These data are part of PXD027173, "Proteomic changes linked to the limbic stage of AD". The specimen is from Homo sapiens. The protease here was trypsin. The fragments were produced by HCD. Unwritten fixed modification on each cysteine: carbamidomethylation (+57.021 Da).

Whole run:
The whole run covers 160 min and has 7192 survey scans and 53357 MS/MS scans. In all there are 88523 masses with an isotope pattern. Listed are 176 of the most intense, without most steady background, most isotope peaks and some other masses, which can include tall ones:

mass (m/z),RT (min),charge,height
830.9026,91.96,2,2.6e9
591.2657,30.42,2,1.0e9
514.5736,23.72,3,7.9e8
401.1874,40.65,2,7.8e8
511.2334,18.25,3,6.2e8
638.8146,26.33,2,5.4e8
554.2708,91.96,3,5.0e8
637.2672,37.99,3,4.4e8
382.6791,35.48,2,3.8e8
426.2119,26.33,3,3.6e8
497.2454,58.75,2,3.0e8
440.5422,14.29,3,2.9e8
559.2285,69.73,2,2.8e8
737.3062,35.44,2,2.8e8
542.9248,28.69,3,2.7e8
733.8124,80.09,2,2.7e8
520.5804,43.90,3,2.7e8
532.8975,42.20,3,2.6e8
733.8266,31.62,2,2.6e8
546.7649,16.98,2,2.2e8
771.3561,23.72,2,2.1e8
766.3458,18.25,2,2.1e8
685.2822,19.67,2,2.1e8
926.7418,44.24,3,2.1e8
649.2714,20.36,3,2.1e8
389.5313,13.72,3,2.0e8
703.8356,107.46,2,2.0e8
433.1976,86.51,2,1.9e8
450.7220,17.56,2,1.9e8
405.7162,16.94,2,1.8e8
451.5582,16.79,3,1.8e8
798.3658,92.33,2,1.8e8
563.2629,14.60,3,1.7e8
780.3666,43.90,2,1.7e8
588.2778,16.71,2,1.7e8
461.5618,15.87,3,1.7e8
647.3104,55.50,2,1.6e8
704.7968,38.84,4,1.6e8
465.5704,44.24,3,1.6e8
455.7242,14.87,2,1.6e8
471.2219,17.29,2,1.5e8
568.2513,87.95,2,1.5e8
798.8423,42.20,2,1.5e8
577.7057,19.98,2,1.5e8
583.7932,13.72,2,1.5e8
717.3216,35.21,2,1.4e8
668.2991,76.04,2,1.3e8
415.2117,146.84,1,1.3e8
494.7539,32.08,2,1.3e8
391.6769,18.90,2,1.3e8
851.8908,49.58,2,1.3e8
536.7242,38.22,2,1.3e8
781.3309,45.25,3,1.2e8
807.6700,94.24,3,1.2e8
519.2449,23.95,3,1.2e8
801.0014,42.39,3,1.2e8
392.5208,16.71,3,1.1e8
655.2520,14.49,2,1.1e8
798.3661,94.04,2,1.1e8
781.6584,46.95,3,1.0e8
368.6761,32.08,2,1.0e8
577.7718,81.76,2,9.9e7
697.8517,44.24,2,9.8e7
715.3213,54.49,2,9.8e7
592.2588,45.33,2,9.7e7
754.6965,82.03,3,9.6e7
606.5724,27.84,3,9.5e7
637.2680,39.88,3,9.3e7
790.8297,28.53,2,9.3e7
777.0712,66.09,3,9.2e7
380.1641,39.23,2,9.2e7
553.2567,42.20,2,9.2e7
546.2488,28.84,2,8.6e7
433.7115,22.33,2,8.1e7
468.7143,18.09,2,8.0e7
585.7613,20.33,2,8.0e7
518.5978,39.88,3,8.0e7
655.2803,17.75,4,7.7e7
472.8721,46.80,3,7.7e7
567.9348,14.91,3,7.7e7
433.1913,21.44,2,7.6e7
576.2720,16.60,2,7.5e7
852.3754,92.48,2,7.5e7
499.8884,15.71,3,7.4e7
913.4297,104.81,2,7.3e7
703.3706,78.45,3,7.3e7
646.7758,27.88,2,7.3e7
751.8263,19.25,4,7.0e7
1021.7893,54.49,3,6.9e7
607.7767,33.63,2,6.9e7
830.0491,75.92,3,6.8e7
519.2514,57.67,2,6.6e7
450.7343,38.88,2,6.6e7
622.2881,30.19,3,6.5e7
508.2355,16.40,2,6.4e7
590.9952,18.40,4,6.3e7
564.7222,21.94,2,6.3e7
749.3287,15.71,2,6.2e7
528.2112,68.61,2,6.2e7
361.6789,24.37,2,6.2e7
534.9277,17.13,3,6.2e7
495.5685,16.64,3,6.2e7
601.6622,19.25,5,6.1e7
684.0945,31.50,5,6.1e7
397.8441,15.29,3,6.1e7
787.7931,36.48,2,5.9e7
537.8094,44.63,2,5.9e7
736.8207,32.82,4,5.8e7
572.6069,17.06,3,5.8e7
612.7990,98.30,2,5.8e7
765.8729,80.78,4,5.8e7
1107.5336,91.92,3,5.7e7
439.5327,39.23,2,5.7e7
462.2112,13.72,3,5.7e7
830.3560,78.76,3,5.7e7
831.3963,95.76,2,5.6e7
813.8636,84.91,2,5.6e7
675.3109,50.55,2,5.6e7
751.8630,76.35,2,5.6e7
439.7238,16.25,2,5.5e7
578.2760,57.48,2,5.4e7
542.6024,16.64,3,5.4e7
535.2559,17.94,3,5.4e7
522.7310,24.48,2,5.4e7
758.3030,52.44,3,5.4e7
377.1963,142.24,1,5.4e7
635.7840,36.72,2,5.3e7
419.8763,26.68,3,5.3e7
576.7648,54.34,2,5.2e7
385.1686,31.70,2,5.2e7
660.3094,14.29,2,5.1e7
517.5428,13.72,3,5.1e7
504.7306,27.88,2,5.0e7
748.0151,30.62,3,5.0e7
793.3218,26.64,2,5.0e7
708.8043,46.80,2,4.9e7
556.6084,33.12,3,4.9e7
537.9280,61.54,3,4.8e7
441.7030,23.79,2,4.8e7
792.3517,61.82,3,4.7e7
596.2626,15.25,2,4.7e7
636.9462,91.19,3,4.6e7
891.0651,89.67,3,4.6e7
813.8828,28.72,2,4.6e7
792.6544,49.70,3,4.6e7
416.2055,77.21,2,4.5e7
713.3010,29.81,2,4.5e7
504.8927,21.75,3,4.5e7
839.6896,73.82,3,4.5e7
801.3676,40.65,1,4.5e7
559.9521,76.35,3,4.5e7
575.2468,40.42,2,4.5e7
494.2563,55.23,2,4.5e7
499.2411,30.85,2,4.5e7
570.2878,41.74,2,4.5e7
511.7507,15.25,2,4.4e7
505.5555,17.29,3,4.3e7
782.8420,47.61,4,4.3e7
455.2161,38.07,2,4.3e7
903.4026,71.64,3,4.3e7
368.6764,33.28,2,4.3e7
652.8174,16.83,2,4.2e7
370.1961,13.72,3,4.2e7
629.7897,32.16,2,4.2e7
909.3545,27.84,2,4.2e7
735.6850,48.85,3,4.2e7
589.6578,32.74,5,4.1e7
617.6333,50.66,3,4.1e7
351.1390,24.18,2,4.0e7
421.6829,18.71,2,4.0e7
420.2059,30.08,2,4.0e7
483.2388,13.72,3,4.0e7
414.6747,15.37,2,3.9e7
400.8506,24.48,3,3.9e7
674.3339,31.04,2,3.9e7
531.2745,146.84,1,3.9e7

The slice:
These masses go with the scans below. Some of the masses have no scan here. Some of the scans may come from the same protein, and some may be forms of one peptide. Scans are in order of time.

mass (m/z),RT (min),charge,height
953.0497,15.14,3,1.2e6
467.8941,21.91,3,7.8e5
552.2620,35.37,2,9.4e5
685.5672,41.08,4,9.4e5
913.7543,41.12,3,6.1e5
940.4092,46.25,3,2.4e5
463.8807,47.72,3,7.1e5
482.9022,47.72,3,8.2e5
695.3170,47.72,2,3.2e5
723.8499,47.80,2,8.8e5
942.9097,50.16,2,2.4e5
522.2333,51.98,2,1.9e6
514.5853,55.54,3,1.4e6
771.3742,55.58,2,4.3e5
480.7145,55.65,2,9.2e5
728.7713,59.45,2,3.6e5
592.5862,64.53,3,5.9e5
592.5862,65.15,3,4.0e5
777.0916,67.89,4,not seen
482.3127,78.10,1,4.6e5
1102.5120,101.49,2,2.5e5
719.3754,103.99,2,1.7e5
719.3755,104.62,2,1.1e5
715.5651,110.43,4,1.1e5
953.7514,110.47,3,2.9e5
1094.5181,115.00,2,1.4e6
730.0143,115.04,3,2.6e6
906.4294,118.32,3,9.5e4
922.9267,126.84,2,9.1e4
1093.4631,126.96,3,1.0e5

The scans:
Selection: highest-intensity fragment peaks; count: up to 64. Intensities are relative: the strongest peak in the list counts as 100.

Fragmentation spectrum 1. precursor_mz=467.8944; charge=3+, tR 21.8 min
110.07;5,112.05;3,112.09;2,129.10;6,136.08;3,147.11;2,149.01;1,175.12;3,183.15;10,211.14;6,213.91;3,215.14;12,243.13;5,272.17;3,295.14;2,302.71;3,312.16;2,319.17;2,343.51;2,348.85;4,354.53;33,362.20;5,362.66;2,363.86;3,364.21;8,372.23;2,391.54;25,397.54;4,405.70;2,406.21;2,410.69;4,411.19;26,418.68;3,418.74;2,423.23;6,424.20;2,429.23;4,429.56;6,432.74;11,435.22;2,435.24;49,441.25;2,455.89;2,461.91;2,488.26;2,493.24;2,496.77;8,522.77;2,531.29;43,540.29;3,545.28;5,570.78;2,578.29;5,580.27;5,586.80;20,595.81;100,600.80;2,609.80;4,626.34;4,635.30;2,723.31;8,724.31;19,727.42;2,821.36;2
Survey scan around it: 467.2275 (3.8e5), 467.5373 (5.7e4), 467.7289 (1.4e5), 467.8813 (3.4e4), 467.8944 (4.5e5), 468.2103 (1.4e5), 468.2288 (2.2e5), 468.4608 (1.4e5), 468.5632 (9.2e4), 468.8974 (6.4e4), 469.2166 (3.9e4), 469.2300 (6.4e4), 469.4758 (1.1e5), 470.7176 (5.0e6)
Fragment assignments:
- 175.12: y1
- 272.17: y2
- 727.42: y6
- 364.21: y6++
- 432.74: y7++
- 496.77: y8++
- 580.27: y9++
- 243.13: b2
- 540.29: y4-NH3
- 488.26: y8-NH3++
- 531.29: y9-H3PO4++
- 595.81: y10-H3PO4++
- 312.16: b3-H3PO4
- 215.14: a2
- 435.24: precursor-H3PO4+++
- 110.07: immonium H
- 112.09: immonium R-NH3
Peptide: IES[Phospho]QHGIERPR
Confidence in the match: confident
Protein: Protein piccolo (PCLO, Q9Y6V0)

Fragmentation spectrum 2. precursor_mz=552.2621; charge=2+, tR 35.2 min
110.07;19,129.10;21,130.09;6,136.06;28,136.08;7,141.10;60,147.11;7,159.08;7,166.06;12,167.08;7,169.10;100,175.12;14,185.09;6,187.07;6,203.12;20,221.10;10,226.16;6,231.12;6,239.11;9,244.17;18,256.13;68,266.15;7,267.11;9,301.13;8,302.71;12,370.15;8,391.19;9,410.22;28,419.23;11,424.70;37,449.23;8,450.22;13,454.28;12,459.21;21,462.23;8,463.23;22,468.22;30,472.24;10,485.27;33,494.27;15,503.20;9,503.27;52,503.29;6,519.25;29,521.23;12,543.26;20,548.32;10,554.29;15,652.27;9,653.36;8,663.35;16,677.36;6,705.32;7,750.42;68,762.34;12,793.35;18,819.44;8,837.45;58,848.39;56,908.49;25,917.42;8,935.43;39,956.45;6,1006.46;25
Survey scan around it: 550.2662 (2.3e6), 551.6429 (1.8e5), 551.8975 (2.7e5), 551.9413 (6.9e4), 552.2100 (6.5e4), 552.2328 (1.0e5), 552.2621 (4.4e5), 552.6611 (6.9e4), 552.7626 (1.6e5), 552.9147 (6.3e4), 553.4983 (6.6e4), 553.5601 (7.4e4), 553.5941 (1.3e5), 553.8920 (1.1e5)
Fragment assignments:
- 147.11: y1
- 244.17: y2
- 485.27: y5
- 652.27: y6
- 848.39: y8
- 424.70: y8++
- 935.43: y9
- 468.22: y9++
- 1006.46: y10
- 169.10: b2
- 256.13: b3
- 129.10: y1-H2O
- 130.09: y1-NH3
- 226.16: y2-H2O
- 554.29: y6-H3PO4
- 653.36: y7-H3PO4
- 750.42: y8-H3PO4
- 837.45: y9-H3PO4
- 917.42: y9-H2O
- 419.23: y9-H3PO4++
- 459.21: y9-H2O++
- 908.49: y10-H3PO4
- 141.10: a2
- 503.27: precursor-H3PO4++
- 543.26: precursor-H2O++
- 159.08: internal AS
- 167.08: internal SP-H2O
- 185.09: internal SP
Peptide: PASPVS[Phospho]PSGPK
Confidence in the match: confident
Protein: SH2 domain-containing protein 3C (SH2D3C, Q8N5H7)

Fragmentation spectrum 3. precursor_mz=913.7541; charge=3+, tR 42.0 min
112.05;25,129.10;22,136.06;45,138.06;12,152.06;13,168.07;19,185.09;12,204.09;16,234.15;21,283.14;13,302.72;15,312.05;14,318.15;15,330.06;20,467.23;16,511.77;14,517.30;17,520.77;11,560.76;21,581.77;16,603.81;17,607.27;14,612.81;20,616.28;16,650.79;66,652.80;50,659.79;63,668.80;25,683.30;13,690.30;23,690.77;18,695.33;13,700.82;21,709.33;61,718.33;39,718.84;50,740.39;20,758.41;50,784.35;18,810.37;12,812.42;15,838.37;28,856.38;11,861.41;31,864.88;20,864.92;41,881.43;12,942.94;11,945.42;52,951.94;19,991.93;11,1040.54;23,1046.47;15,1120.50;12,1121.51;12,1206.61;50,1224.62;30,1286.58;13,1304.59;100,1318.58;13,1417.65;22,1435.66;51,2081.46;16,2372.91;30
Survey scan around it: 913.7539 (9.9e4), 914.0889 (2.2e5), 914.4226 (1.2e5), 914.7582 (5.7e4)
Fragment assignments:
- 234.15: y2
- 517.30: y5
- 838.37: y8
- 1120.50: y11
- 560.76: y11++
- 1304.59: y13
- 652.80: y13++
- 581.77: b13++
- 668.80: b15++
- 1435.66: b16
- 718.33: b16++
- 810.37: b18++
- 129.10: y1-H2O
- 740.39: y8-H3PO4
- 511.77: y11-H3PO4++
- 1206.61: y13-H3PO4
- 1286.58: y13-H2O
- 603.81: y13-H3PO4++
- 616.28: b14-H2O++
- 1318.58: b15-H2O
- 659.79: b15-H2O++
- 1417.65: b16-H2O
- 709.33: b16-H2O++
- 942.94: b21-NH3++
- 185.09: internal PS
- 283.14: internal PGQ
- 467.23: internal PSPGQ
- 718.84: b16++ iso1
- 1121.51: y11 iso1
Peptide: GSHVHSGPTSAGSSSVPSPGQPGS[Phospho]PSVSK
Confidence in the match: probable
Protein: Protein piccolo (PCLO, Q9Y6V0)

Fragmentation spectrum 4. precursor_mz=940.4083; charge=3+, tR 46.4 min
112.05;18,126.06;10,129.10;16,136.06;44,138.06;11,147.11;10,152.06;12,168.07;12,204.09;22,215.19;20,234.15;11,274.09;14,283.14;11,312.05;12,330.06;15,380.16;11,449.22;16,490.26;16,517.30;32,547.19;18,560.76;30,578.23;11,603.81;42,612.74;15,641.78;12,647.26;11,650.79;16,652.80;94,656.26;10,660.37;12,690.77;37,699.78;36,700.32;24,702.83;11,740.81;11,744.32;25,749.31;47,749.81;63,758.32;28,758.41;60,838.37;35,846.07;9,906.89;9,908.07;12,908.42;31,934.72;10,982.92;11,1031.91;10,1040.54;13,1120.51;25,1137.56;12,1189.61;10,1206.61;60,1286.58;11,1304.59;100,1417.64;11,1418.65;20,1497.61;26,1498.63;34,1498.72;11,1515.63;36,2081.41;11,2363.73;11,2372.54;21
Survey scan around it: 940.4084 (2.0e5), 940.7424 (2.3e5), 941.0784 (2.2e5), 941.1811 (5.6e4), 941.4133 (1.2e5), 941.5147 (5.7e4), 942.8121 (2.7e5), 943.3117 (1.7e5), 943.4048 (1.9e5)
Fragment assignments:
- 147.11: y1
- 234.15: y2
- 517.30: y5
- 838.37: y8
- 1120.51: y11
- 560.76: y11++
- 1304.59: y13
- 652.80: y13++
- 578.23: b12++
- 1515.63: b16
- 758.32: b16++
- 129.10: y1-H2O
- 1206.61: y13-H3PO4
- 1286.58: y13-H2O
- 603.81: y13-H3PO4++
- 612.74: b13-H2O++
- 656.26: b14-H2O++
- 699.78: b15-H2O++
- 1417.64: b16-H3PO4
- 1497.61: b16-H2O
- 749.31: b16-H2O++
- 283.14: internal PGQ
- 749.81: b16-H2O++ iso1
- 1498.63: b16-H2O iso1
Peptide: GSHVHS[Phospho]GPTSAGSSSVPSPGQPGS[Phospho]PSVSK
Confidence in the match: unlikely
Could also be: GS[Phospho]HVHSGPTSAGSSSVPSPGQPGS[Phospho]PSVSK (unlikely); GSHVHS[Phospho]GPTSAGSSSVPS[Phospho]PGQPGSPSVSK (unlikely); GSHVHSGPTS[Phospho]AGSSSVPSPGQPGS[Phospho]PSVSK (unlikely)
These differ only in where the modification sits.
Protein: Protein piccolo (PCLO, Q9Y6V0), if the peptide is right

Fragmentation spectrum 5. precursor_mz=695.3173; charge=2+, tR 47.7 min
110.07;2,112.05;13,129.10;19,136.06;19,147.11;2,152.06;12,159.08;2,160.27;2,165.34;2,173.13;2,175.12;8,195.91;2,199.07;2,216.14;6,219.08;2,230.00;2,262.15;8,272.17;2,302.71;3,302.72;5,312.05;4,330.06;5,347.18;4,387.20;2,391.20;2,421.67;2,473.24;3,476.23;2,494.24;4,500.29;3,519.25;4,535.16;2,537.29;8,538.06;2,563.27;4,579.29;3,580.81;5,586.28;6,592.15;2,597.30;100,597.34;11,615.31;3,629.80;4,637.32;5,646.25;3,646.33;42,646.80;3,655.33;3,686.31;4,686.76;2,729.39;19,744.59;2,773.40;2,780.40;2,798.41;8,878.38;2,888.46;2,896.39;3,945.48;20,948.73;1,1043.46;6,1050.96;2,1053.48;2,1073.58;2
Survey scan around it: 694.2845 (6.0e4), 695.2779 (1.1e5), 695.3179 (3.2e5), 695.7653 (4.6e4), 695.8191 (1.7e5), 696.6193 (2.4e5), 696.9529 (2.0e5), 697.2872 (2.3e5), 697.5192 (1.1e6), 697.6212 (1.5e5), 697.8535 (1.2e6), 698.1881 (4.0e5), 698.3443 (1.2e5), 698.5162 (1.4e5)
Fragment assignments:
- 175.12: y1
- 262.15: y2
- 391.20: y3
- 519.25: y4
- 729.39: y6
- 896.39: y7
- 1043.46: y8
- 586.28: y9++
- 629.80: y10++
- 219.08: b2
- 347.18: b3
- 494.24: b4
- 615.31: y5-NH3
- 798.41: y7-H3PO4
- 878.38: y7-H2O
- 945.48: y8-H3PO4
- 473.24: y8-H3PO4++
- 1073.58: y9-H3PO4
- 537.29: y9-H3PO4++
- 580.81: y10-H3PO4++
- 476.23: b4-H2O
- 563.27: b5-H3PO4
- 773.40: b7-H3PO4
- 646.33: precursor-H3PO4++
- 686.31: precursor-H2O++
- 216.14: internal SK
Peptide: MSKFS[Phospho]PIQESR
Confidence in the match: confident
Protein: Protein piccolo (PCLO, Q9Y6V0)

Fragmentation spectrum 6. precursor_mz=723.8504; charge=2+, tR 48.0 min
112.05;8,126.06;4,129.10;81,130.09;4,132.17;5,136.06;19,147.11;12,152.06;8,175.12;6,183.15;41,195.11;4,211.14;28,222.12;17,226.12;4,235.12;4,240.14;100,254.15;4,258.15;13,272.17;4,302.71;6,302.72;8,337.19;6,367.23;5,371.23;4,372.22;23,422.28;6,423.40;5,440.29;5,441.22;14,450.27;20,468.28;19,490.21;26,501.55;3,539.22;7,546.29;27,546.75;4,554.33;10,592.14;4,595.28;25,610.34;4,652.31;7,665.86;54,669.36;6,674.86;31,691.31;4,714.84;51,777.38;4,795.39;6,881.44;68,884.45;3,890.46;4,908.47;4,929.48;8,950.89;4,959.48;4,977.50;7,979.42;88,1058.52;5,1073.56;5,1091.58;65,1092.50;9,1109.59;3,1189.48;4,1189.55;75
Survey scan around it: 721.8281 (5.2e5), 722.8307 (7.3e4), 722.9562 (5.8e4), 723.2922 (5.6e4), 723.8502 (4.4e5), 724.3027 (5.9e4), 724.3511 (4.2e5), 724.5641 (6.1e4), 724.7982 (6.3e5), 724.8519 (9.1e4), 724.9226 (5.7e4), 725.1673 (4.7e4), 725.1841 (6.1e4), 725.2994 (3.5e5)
Fragment assignments:
- 147.11: y1
- 372.22: y3
- 539.22: y4
- 652.31: y5
- 979.42: y8
- 490.21: y8++
- 1092.50: y9
- 546.75: y9++
- 1189.55: y10
- 595.28: y10++
- 258.15: b2
- 468.28: b4
- 795.39: b7
- 908.47: b8
- 129.10: y1-H2O
- 130.09: y1-NH3
- 554.33: y5-H3PO4
- 669.36: y6-H3PO4
- 881.44: y8-H3PO4
- 441.22: y8-H3PO4++
- 1091.58: y10-H3PO4
- 546.29: y10-H3PO4++
- 610.34: y11-H3PO4++
- 240.14: b2-H2O
- 337.19: b3-H2O
- 450.27: b4-H2O
- 777.38: b7-H2O
- 890.46: b8-H2O
- 977.50: b9-H3PO4
- 440.29: a4
- 674.86: precursor-H3PO4++
- 714.84: precursor-H2O++
- 183.15: internal PL-CO
- 211.14: internal PL
- 226.12: internal PQ
Peptide: EKPLPDDIS[Phospho]PQK
Confidence in the match: confident
Protein: Protein piccolo (PCLO, Q9Y6V0)

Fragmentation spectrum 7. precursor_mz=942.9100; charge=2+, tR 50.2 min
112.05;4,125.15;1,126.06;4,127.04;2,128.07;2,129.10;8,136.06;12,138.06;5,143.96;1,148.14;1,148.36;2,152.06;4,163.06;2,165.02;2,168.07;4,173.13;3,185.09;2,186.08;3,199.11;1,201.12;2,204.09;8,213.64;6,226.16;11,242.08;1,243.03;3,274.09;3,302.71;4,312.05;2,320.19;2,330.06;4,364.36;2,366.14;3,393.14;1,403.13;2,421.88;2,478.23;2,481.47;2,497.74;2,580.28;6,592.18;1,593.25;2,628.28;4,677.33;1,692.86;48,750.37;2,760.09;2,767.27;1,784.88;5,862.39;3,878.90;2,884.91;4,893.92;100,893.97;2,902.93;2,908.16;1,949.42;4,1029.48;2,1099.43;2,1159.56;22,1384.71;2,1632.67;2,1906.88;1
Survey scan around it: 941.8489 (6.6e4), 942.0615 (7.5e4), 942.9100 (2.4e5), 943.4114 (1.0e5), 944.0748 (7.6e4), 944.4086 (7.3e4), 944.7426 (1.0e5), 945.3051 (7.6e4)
Fragment assignments:
- 478.23: y4
- 593.25: y5
- 862.39: y8
- 949.42: y9
- 1159.56: y11
- 580.28: y11++
- 1384.71: y13
- 692.86: y13++
- 750.37: y14++
- 784.88: y15-H3PO4++
- 403.13: b4-H3PO4
- 628.28: b6-H3PO4
- 893.92: precursor-H3PO4++
- 173.13: internal LS-CO
- 185.09: internal SP
- 199.11: internal PT
- 201.12: internal LS
- 226.16: internal PK
Peptide: SMS[Phospho]DPKPLSPTADESSR
Confidence in the match: likely
Could also be: S[Phospho]MSDPKPLSPTADESSR (unlikely)
These differ only in where the modification sits.
Protein: Protein piccolo (PCLO, Q9Y6V0)

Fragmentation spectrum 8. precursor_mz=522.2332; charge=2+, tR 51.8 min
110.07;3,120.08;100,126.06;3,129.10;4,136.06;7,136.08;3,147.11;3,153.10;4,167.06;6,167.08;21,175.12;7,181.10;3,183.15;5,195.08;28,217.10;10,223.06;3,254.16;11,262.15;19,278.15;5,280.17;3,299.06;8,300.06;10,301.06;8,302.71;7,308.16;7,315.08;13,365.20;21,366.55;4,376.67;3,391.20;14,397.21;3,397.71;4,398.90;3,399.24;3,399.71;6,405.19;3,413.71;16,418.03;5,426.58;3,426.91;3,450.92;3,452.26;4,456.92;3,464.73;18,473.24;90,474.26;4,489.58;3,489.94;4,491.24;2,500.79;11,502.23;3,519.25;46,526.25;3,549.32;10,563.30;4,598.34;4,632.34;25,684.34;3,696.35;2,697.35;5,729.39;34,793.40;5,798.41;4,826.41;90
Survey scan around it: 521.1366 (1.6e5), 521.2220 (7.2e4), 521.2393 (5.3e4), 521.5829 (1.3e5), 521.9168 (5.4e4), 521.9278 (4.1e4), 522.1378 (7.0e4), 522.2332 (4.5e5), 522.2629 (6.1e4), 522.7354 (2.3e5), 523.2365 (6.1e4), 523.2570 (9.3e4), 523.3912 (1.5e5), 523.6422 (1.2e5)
Relative to scan 5, this peptide measures about 346.17 Da lighter. Recurring here: scan 5's y1, y2, y3, y4 and y6.
Fragment assignments:
- 175.12: y1
- 262.15: y2
- 391.20: y3
- 519.25: y4
- 632.34: y5
- 729.39: y6
- 365.20: y6++
- 315.08: b2
- 502.23: y4-NH3
- 308.16: y5-NH3++
- 798.41: y7-H3PO4
- 399.71: y7-H3PO4++
- 217.10: b2-H3PO4
- 684.34: b6-H3PO4
- 473.24: precursor-H3PO4++
- 120.08: immonium F
Peptide: FS[Phospho]PIQESR
Confidence in the match: confident
Protein: Protein piccolo (PCLO, Q9Y6V0)

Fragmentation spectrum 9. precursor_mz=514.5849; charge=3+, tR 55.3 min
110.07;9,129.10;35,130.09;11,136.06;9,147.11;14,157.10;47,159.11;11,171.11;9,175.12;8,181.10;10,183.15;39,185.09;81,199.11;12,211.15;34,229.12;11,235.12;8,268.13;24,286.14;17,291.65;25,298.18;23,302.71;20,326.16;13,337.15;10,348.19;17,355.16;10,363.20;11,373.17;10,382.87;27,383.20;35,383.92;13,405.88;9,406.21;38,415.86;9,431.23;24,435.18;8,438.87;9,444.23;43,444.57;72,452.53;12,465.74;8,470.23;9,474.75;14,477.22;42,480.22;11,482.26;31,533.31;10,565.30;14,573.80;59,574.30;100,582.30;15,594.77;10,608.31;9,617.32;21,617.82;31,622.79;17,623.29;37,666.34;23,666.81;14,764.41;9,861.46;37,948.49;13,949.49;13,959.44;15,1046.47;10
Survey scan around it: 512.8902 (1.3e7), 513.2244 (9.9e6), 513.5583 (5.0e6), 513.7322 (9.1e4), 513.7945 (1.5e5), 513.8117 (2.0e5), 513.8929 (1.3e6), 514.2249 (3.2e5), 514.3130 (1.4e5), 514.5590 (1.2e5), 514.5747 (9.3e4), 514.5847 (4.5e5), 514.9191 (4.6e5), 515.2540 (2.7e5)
Fragment assignments:
- 147.11: y1
- 348.19: y3
- 582.30: y5
- 291.65: y5++
- 959.44: y8
- 480.22: y8++
- 1046.47: y9
- 622.79: y11++
- 211.15: b2
- 298.18: b3
- 129.10: y1-H2O
- 130.09: y1-NH3
- 326.16: y6-H3PO4++
- 764.41: y7-H3PO4
- 861.46: y8-H3PO4
- 431.23: y8-H3PO4++
- 948.49: y9-H3PO4
- 474.75: y9-H3PO4++
- 573.80: y11-H3PO4++
- 617.32: y12-H3PO4++
- 565.30: b6-H2O
- 183.15: a2
- 268.13: internal SPT-H2O
- 286.14: internal SPT
- 373.17: internal SPTS
- 470.23: internal PSPTS
- 110.07: immonium H
- 617.82: y12-H3PO4++ iso1
- 949.49: y9-H3PO4 iso1
Peptide: LPSPTSPLS[Phospho]PHSNK
Confidence in the match: confident
Protein: Protein piccolo (PCLO, Q9Y6V0)

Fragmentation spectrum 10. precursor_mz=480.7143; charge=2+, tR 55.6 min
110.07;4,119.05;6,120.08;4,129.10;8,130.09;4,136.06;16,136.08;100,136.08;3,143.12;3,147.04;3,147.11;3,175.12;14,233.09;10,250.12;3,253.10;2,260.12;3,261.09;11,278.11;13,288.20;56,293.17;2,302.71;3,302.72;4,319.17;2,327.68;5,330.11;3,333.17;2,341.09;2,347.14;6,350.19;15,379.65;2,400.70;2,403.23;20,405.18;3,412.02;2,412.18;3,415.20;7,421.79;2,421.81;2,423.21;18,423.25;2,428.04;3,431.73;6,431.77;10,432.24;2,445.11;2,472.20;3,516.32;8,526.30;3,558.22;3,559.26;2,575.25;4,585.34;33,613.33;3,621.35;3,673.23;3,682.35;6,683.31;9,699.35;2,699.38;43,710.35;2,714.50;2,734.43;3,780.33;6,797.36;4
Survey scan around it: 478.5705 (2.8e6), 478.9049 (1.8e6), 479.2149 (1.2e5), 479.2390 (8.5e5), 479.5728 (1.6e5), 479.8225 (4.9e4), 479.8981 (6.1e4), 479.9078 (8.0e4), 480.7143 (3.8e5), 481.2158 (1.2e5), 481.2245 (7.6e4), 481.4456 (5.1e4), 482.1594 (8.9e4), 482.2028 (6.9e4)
Fragment assignments:
- 175.12: y1
- 288.20: y2
- 403.23: y3
- 516.32: y4
- 683.31: y5
- 797.36: y6
- 278.11: b2
- 445.11: b3
- 673.23: b5
- 585.34: y5-H3PO4
- 293.17: y5-H3PO4++
- 699.38: y6-H3PO4
- 780.33: y6-NH3
- 350.19: y6-H3PO4++
- 261.09: b2-NH3
- 347.14: b3-H3PO4
- 575.25: b5-H3PO4
- 250.12: a2
- 431.73: precursor-H3PO4++
- 472.20: precursor-NH3++
- 136.08: immonium Y
Peptide: YNS[Phospho]LDLR
Confidence in the match: confident
Protein: Protein piccolo (PCLO, Q9Y6V0)

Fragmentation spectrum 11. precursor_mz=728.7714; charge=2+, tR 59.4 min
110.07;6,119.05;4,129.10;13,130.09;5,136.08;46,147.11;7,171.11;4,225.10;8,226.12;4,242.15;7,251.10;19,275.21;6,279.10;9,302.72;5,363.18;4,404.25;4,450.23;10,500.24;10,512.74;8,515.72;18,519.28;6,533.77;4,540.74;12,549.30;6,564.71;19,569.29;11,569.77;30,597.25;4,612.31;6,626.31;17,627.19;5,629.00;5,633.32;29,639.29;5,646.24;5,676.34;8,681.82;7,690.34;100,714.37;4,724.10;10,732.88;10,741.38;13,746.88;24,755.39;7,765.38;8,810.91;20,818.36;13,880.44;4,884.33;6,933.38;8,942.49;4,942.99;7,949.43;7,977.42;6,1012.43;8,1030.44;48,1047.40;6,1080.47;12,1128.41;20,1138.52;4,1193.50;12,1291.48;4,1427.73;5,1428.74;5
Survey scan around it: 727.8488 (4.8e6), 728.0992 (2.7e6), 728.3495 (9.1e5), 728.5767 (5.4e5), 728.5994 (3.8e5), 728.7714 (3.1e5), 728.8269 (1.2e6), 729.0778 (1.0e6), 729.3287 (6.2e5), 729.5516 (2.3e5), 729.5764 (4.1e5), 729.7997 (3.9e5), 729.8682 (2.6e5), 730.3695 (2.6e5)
Fragment assignments:
- 450.23: y4
- 549.30: y5
- 765.38: y7
- 1047.40: y9
- 279.10: b2
- 949.43: y9-H3PO4
- 1080.47: y10-H3PO4
- 540.74: y10-H3PO4++
- 251.10: a2
- 136.08: immonium Y
Peptide: DYMS[Phospho]DSEVSSTR
Confidence in the match: probable
Protein: Protein piccolo (PCLO, Q9Y6V0)

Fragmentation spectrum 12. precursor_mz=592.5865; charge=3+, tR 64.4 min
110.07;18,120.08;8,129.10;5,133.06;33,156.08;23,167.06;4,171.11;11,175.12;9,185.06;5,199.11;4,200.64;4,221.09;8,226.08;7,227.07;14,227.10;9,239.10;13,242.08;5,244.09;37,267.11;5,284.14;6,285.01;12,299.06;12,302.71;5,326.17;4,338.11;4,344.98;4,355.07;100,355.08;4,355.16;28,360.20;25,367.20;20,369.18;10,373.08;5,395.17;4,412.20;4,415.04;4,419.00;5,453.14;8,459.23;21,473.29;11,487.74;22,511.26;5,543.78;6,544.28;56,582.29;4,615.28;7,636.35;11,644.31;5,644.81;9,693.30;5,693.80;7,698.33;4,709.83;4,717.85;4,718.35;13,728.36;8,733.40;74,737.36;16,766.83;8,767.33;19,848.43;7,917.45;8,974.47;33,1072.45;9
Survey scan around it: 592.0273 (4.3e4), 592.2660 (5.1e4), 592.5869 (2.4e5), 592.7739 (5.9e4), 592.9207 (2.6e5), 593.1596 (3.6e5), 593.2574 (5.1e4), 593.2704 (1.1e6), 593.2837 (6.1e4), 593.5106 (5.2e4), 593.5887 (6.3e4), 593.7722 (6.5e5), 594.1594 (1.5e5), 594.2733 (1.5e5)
Fragment assignments:
- 156.08: y1
- 284.14: y2
- 412.20: y3
- 511.26: y4
- 737.36: y6
- 369.18: y6++
- 693.30: y12++
- 766.83: y13++
- 244.09: b2
- 267.11: y2-NH3
- 395.17: y3-NH3
- 644.31: y12-H3PO4++
- 717.85: y13-H3PO4++
- 226.08: b2-H2O
- 227.07: b2-NH3
- 326.17: internal PEV
- 582.29: internal PEVQQ
- 110.07: immonium H
- 120.08: immonium F
- 644.81: y12-H3PO4++ iso1
- 693.80: y12++ iso1
Peptide: DQFGSSHS[Phospho]LPEVQQH
Confidence in the match: possible
Could also be: DQFGSS[Phospho]HSLPEVQQH (unlikely); DQFGS[Phospho]SHSLPEVQQH (unlikely)
These differ only in where the modification sits.
Protein: Protein piccolo (PCLO, Q9Y6V0)

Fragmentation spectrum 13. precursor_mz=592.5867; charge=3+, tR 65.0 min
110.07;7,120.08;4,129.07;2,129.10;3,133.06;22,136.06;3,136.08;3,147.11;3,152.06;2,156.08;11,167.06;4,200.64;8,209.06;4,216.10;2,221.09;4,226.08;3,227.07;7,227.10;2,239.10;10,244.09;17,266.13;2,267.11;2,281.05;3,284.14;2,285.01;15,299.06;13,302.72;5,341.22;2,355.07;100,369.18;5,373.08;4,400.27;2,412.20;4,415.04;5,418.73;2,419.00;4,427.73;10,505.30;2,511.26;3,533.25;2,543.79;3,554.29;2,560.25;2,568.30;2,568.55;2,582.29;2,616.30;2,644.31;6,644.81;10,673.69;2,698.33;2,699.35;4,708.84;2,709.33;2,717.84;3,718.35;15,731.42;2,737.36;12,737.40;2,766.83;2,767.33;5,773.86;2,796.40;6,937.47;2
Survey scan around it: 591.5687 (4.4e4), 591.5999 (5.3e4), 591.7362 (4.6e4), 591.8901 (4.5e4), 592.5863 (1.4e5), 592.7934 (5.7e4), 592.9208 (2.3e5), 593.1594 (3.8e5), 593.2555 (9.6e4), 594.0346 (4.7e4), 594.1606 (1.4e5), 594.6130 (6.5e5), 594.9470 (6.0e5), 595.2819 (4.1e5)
Fragment assignments:
- 156.08: y1
- 284.14: y2
- 412.20: y3
- 511.26: y4
- 737.36: y6
- 369.18: y6++
- 937.47: y8
- 766.83: y13++
- 244.09: b2
- 266.13: y2-H2O
- 267.11: y2-NH3
- 644.31: y12-H3PO4++
- 717.84: y13-H3PO4++
- 226.08: b2-H2O
- 227.07: b2-NH3
- 216.10: a2
- 582.29: internal PEVQQ
- 110.07: immonium H
- 120.08: immonium F
Peptide: DQFGS[Phospho]SHSLPEVQQH
Confidence in the match: possible
Could also be: DQFGSS[Phospho]HSLPEVQQH (unlikely); DQFGSSHS[Phospho]LPEVQQH (unlikely)
These differ only in where the modification sits.
Protein: Protein piccolo (PCLO, Q9Y6V0)

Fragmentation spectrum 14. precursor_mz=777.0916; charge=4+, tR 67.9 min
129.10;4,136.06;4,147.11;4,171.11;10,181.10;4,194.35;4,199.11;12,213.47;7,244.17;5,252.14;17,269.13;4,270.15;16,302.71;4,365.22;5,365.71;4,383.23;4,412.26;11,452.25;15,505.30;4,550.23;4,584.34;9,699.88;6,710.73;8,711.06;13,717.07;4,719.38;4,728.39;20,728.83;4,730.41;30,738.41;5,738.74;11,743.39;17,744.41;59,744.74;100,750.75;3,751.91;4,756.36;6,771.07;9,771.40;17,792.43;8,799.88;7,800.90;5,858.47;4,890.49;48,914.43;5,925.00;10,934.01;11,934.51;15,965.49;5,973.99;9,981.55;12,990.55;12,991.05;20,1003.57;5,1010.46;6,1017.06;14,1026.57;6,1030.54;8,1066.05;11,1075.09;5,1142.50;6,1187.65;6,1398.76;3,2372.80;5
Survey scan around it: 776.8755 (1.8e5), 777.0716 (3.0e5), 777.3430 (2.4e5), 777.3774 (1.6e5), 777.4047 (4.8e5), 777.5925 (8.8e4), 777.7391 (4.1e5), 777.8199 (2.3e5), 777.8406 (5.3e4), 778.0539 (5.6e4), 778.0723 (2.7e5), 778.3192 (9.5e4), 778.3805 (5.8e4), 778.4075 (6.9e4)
Fragment assignments:
- 147.11: y1
- 584.34: y5
- 1010.46: y9
- 756.36: y13++
- 799.88: y14++
- 914.43: y16++
- 129.10: y1-H2O
Peptide: GGSLGCQTEADSDTQSPQYLSATS[Phospho]PPKDK
Confidence in the match: possible
Could also be: GGSLGCQTEADSDTQSPQYLSAT[Phospho]SPPKDK (unlikely); GGSLGCQTEADSDTQSPQYLS[Phospho]ATSPPKDK (unlikely); GGSLGCQTEADSDTQSPQY[Phospho]LSATSPPKDK (unlikely)
These differ only in where the modification sits.
Protein: Protein piccolo (PCLO, Q9Y6V0), if the peptide is right

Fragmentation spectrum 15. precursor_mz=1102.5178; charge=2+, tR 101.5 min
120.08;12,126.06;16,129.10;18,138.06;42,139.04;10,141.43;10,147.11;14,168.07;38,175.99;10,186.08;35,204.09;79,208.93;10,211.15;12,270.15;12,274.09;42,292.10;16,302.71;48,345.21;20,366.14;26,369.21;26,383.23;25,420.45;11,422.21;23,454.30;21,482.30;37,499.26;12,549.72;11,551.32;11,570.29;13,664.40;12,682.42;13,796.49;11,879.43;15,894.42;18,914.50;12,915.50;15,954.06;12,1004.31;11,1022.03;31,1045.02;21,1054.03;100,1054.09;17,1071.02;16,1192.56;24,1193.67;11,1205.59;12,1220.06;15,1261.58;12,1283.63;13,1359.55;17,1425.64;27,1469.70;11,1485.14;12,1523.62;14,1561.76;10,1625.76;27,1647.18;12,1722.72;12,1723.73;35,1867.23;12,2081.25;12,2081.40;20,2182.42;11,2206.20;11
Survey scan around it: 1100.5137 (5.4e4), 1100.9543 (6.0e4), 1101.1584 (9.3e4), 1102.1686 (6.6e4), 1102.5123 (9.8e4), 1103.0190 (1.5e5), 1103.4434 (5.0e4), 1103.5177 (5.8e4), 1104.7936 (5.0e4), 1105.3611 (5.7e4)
Fragment assignments:
- 147.11: y1
- 422.21: y3
- 879.43: y7
- 1192.56: y10
- 1359.55: y11
- 1722.72: y14
- 211.15: b2
- 383.23: b4
- 482.30: b5
- 682.42: b7
- 129.10: y1-H2O
- 1261.58: y11-H3PO4
- 551.32: b6-H2O
- 664.40: b7-H2O
- 914.50: b9-H3PO4
- 454.30: a5
Peptide: LPTAVSLYS[Phospho]PTDEQSIM[Oxidation]QK
Confidence in the match: confident
Protein: Protein piccolo (PCLO, Q9Y6V0)

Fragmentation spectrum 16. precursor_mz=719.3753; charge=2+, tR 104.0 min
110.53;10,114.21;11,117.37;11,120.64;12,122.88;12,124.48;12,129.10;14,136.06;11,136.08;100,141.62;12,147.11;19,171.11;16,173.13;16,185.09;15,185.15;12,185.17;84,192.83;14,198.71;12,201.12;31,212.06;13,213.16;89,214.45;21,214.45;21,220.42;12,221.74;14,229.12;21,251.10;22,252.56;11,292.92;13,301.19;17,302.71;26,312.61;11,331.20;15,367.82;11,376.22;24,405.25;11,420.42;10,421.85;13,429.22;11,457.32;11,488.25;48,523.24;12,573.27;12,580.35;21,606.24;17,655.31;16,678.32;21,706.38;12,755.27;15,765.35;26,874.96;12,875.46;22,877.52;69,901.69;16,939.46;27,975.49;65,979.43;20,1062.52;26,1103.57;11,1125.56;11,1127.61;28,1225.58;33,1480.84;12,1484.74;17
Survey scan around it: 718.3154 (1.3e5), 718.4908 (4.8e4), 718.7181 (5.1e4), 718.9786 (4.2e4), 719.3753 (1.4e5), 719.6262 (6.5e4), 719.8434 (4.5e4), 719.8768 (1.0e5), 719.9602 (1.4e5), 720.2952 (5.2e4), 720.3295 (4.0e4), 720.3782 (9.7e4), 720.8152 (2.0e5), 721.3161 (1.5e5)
Fragment assignments:
- 147.11: y1
- 301.19: y3
- 678.32: y6
- 765.35: y7
- 975.49: y9
- 488.25: y9++
- 1062.52: y10
- 1225.58: y11
- 213.16: b2
- 376.22: b3
- 129.10: y1-H2O
- 580.35: y6-H3PO4
- 877.52: y9-H3PO4
- 1127.61: y11-H3PO4
- 185.17: a2
- 173.13: internal IS-CO
- 185.09: internal SP
- 201.12: internal IS
- 251.10: internal YS
- 136.08: immonium Y
Peptide: VLYSPISPLS[Phospho]PGK
Confidence in the match: confident
Protein: Protein piccolo (PCLO, Q9Y6V0)

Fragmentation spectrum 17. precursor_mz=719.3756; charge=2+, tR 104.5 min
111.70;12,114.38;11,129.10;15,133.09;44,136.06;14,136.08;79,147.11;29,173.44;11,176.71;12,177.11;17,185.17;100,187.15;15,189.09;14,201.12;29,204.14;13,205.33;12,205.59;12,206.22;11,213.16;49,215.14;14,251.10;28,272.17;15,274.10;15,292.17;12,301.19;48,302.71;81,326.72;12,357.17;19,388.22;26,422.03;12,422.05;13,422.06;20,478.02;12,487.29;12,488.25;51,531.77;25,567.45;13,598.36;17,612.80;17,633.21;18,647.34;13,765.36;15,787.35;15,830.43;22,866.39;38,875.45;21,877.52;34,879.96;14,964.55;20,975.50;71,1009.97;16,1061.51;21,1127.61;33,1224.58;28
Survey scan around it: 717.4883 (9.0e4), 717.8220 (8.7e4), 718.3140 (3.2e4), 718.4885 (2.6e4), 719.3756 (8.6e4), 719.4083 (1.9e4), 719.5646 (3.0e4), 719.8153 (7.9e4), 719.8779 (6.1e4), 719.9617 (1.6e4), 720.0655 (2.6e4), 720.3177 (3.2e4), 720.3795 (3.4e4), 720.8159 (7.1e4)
Same precursor as scan 16. A modification may sit on another residue here, which would move the fragments between the two sites. The peaks in common include scan 16's b2, y1, y3, y7, y9 and y9++.
Fragment assignments:
- 147.11: y1
- 204.14: y2
- 301.19: y3
- 388.22: y4
- 598.36: y6
- 765.36: y7
- 975.50: y9
- 488.25: y9++
- 531.77: y10++
- 213.16: b2
- 129.10: y1-H2O
- 877.52: y9-H3PO4
- 964.55: y10-H3PO4
- 1127.61: y11-H3PO4
- 185.17: a2
- 201.12: internal LS
- 251.10: internal YS
- 136.08: immonium Y
Peptide: VLYSPIS[Phospho]PLSPGK
Confidence in the match: confident
Protein: Protein piccolo (PCLO, Q9Y6V0)

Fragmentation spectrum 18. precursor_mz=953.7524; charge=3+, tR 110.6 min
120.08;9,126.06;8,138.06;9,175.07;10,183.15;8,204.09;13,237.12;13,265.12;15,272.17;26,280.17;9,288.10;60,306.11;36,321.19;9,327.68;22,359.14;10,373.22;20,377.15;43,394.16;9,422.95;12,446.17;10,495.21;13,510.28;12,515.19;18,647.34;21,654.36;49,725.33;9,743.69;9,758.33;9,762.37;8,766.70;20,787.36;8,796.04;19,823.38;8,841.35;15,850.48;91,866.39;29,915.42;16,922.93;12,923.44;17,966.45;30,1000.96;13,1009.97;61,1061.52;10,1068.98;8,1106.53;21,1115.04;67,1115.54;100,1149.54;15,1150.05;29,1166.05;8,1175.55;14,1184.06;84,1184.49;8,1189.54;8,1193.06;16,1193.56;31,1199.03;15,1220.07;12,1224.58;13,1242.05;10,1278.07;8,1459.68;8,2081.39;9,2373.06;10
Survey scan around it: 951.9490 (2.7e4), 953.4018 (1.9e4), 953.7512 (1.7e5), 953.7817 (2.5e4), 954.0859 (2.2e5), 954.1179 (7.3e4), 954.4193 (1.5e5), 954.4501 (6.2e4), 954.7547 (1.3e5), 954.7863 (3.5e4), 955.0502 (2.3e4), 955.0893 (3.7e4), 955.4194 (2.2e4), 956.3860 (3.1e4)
Fragment assignments:
- 272.17: y2
- 373.22: y3
- 510.28: y4
- 647.34: y5
- 762.37: y6
- 1061.52: y9
- 1224.58: y10
- 787.36: y13++
- 866.39: y15++
- 922.93: y16++
- 966.45: y17++
- 1009.97: y18++
- 1115.04: y20++
- 1242.05: y22++
- 175.07: b2
- 306.11: b3
- 377.15: b4
- 1000.96: y18-H2O++
- 1106.53: y20-NH3++
- 1149.54: y21-H3PO4++
- 1189.54: y21-H2O++
- 1193.06: y22-H3PO4++
- 288.10: b3-H2O
- 359.14: b4-H2O
- 446.17: b5-H2O
- 120.08: immonium F
- 923.44: y16++ iso1
- 1115.54: y20++ iso1
- 1150.05: y21-H3PO4++ iso1
- 1193.56: y22-H3PO4++ iso1
Peptide: SSMASS[Phospho]PISSISADSFYADIDHHTPR
Confidence in the match: confident
Protein: Protein piccolo (PCLO, Q9Y6V0)

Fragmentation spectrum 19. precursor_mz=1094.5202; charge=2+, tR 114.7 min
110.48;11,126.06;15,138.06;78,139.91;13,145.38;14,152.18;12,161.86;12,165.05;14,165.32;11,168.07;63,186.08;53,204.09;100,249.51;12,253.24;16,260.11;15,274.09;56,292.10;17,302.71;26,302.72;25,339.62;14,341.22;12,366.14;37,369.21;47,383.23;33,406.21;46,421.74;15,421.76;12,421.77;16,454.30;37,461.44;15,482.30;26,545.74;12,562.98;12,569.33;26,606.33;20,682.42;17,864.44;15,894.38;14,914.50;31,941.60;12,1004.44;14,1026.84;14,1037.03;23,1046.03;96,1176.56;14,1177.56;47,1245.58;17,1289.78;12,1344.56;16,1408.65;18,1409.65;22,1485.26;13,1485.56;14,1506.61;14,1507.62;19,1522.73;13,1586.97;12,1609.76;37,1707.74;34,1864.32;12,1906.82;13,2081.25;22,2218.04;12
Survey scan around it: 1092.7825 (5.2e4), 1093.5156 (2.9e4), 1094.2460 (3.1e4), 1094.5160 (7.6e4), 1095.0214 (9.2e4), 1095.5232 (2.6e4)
Relative to scan 15, the neutral mass is about 16.00 Da lighter. The peaks in common include scan 15's b4, b5 and b7. Moved by the same mass: scan 15's y3 to 406.21, y10 to 1176.56.
Fragment assignments:
- 406.21: y3
- 606.33: y5
- 1176.56: y10
- 1506.61: y12
- 383.23: b4
- 482.30: b5
- 569.33: b6
- 682.42: b7
- 1245.58: y11-H3PO4
- 1408.65: y12-H3PO4
- 914.50: b9-H3PO4
- 454.30: a5
- 1409.65: y12-H3PO4 iso1
- 1507.62: y12 iso1
Peptide: LPTAVSLYS[Phospho]PTDEQSIMQK
Confidence in the match: probable
Protein: Protein piccolo (PCLO, Q9Y6V0)

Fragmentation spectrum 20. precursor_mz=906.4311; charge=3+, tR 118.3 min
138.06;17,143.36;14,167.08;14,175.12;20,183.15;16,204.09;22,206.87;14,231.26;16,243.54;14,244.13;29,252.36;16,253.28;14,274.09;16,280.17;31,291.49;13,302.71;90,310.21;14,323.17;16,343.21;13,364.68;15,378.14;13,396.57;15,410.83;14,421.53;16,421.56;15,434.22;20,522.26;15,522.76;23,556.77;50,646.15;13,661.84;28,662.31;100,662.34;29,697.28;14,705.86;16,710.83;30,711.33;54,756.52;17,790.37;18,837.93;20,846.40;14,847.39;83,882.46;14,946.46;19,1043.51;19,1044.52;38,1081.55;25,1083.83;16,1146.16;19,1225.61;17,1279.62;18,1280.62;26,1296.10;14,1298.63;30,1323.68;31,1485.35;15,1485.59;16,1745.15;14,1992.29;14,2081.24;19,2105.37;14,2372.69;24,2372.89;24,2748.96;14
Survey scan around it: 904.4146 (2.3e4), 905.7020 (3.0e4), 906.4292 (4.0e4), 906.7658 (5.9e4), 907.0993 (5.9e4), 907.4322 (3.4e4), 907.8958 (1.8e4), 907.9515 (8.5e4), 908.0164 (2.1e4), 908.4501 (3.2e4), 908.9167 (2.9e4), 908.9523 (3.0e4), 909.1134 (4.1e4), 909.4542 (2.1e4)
Fragment assignments:
- 175.12: y1
- 434.22: y4
- 662.31: y6
- 790.37: y7
- 847.39: y8
- 946.46: y9
- 1043.51: y10
- 522.26: y10++
- 710.83: y13++
- 1081.55: b10
- 556.77: y11-H3PO4++
- 1225.61: y12-H3PO4
- 661.84: y13-H3PO4++
- 1279.62: b12-H2O
- 183.15: a2
- 310.21: internal PIV
- 378.14: internal PLS[Phospho]
- 662.34: y13-H3PO4++ iso1
- 1280.62: b12-H2O iso1
Peptide: IPIVAQNSEEESPLS[Phospho]PVGQPMGMAR
Confidence in the match: probable
Protein: Protein piccolo (PCLO, Q9Y6V0)

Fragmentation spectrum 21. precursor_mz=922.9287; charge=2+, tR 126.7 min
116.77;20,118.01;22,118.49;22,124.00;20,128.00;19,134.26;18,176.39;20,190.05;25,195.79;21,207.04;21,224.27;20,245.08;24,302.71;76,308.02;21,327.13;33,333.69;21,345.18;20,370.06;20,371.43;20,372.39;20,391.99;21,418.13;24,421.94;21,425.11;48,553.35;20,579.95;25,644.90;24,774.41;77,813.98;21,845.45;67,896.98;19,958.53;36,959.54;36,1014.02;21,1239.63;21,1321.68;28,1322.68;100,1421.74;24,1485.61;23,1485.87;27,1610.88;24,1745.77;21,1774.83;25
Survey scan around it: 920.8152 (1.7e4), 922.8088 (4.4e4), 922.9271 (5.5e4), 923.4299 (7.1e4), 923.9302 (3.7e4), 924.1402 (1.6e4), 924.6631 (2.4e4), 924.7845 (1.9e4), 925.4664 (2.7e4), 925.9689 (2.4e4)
Fragment assignments:
- 774.41: y7
- 845.45: y8
- 958.53: y9
- 1321.68: y12
- 425.11: b3
- 327.13: b3-H3PO4
- 959.54: y9 iso1
Peptide: S[Phospho]QEVTDFLAPLQSSSR
Confidence in the match: probable
Protein: Protein piccolo (PCLO, Q9Y6V0)

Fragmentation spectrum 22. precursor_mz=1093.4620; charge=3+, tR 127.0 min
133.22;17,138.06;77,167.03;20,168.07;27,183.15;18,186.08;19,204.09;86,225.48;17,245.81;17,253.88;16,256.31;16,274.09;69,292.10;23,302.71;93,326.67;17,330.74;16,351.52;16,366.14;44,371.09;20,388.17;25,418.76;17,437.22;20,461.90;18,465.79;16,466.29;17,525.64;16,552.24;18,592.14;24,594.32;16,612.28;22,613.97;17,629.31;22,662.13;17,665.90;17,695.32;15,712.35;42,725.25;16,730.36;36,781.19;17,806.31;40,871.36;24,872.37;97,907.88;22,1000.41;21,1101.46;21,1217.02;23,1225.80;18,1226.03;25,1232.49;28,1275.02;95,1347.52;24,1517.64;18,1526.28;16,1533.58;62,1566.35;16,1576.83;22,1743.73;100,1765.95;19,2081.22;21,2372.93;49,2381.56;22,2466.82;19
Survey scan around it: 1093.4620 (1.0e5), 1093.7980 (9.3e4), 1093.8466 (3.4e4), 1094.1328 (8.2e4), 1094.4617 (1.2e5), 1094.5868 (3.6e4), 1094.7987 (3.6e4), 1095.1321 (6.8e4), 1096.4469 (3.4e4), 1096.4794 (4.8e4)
Fragment assignments:
- 437.22: y3
- 552.24: y4
- 871.36: y7
- 1000.41: y8
- 1101.46: y9
- 1232.49: y10
- 1347.52: y11
- 1533.58: y13
- 1743.73: y15
- 872.37: y15++
- 907.88: y16++
- 1275.02: y23++
- 388.17: b3
- 629.31: b5
- 730.36: b6
- 1226.03: y23-H3PO4++
- 612.28: b5-NH3
- 712.35: b6-H2O
- 1517.64: b14-H2O
Peptide: QQMQLTPGSS[Phospho]PTQAPIGEDMTESTMDFDR
Confidence in the match: likely
Could also be: QQMQLTPGS[Phospho]SPTQAPIGEDMTESTMDFDR (unlikely)
These differ only in where the modification sits.
Protein: Protein piccolo (PCLO, Q9Y6V0)

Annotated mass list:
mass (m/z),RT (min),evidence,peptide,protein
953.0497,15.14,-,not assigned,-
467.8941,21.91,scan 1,IES[Phospho]QHGIERPR,PCLO
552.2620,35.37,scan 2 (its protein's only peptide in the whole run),PASPVS[Phospho]PSGPK,SH2D3C (rests on one peptide)
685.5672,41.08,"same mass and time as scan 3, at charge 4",GSHVHSGPTSAGSSSVPSPGQPGS[Phospho]PSVSK,PCLO
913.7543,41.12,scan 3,GSHVHSGPTSAGSSSVPSPGQPGS[Phospho]PSVSK,PCLO
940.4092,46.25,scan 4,GSHVHS[Phospho]GPTSAGSSSVPSPGQPGS[Phospho]PSVSK (only a guess),"PCLO, if the peptide is right"
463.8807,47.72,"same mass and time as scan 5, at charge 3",MSKFS[Phospho]PIQESR,PCLO
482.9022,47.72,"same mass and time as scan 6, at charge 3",EKPLPDDIS[Phospho]PQK,PCLO
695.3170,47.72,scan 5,MSKFS[Phospho]PIQESR,PCLO
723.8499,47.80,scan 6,EKPLPDDIS[Phospho]PQK,PCLO
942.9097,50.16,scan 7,SMS[Phospho]DPKPLSPTADESSR (site uncertain),PCLO
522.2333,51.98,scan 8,FS[Phospho]PIQESR,PCLO
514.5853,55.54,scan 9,LPSPTSPLS[Phospho]PHSNK,PCLO
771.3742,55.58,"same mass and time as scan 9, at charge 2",LPSPTSPLS[Phospho]PHSNK,PCLO
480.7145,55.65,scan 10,YNS[Phospho]LDLR,PCLO
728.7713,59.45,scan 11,DYMS[Phospho]DSEVSSTR,PCLO
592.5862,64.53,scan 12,DQFGSSHS[Phospho]LPEVQQH (site uncertain),PCLO
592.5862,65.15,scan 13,DQFGS[Phospho]SHSLPEVQQH (site uncertain),PCLO
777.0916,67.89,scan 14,GGSLGCQTEADSDTQSPQYLSATS[Phospho]PPKDK (only a guess),"PCLO, if the peptide is right"
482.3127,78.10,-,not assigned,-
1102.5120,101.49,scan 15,LPTAVSLYS[Phospho]PTDEQSIM[Oxidation]QK,PCLO
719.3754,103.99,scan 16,VLYSPISPLS[Phospho]PGK,PCLO
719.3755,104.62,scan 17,VLYSPIS[Phospho]PLSPGK,PCLO
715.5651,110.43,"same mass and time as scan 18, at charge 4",SSMASS[Phospho]PISSISADSFYADIDHHTPR,PCLO
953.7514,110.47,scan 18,SSMASS[Phospho]PISSISADSFYADIDHHTPR,PCLO
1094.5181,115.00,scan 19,LPTAVSLYS[Phospho]PTDEQSIMQK,PCLO
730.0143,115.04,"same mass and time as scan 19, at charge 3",LPTAVSLYS[Phospho]PTDEQSIMQK,PCLO
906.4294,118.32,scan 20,IPIVAQNSEEESPLS[Phospho]PVGQPMGMAR,PCLO
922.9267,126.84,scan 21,S[Phospho]QEVTDFLAPLQSSSR,PCLO
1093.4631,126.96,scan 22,QQMQLTPGSS[Phospho]PTQAPIGEDMTESTMDFDR (site uncertain),PCLO

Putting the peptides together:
- Scans 1, 3, 5, 6, 7, 8, 9, 10, 11, 12, 13, 15, 16, 17, 18, 19, 20, 21 and 22: 16 peptides of Protein piccolo (PCLO, Q9Y6V0). These scans cover residues 1886-1904, 2072-2100, 2554-2567, 3622-3634, 3644-3655, 3678-3694, 3832-3843, 3847-3857, 4006-4012, 4019-4044, 4088-4103, 4200-4210, 4351-4375, 4390-4404 and 4647-4675 of its 5142 residues. Scans 4 and 14 may belong here too.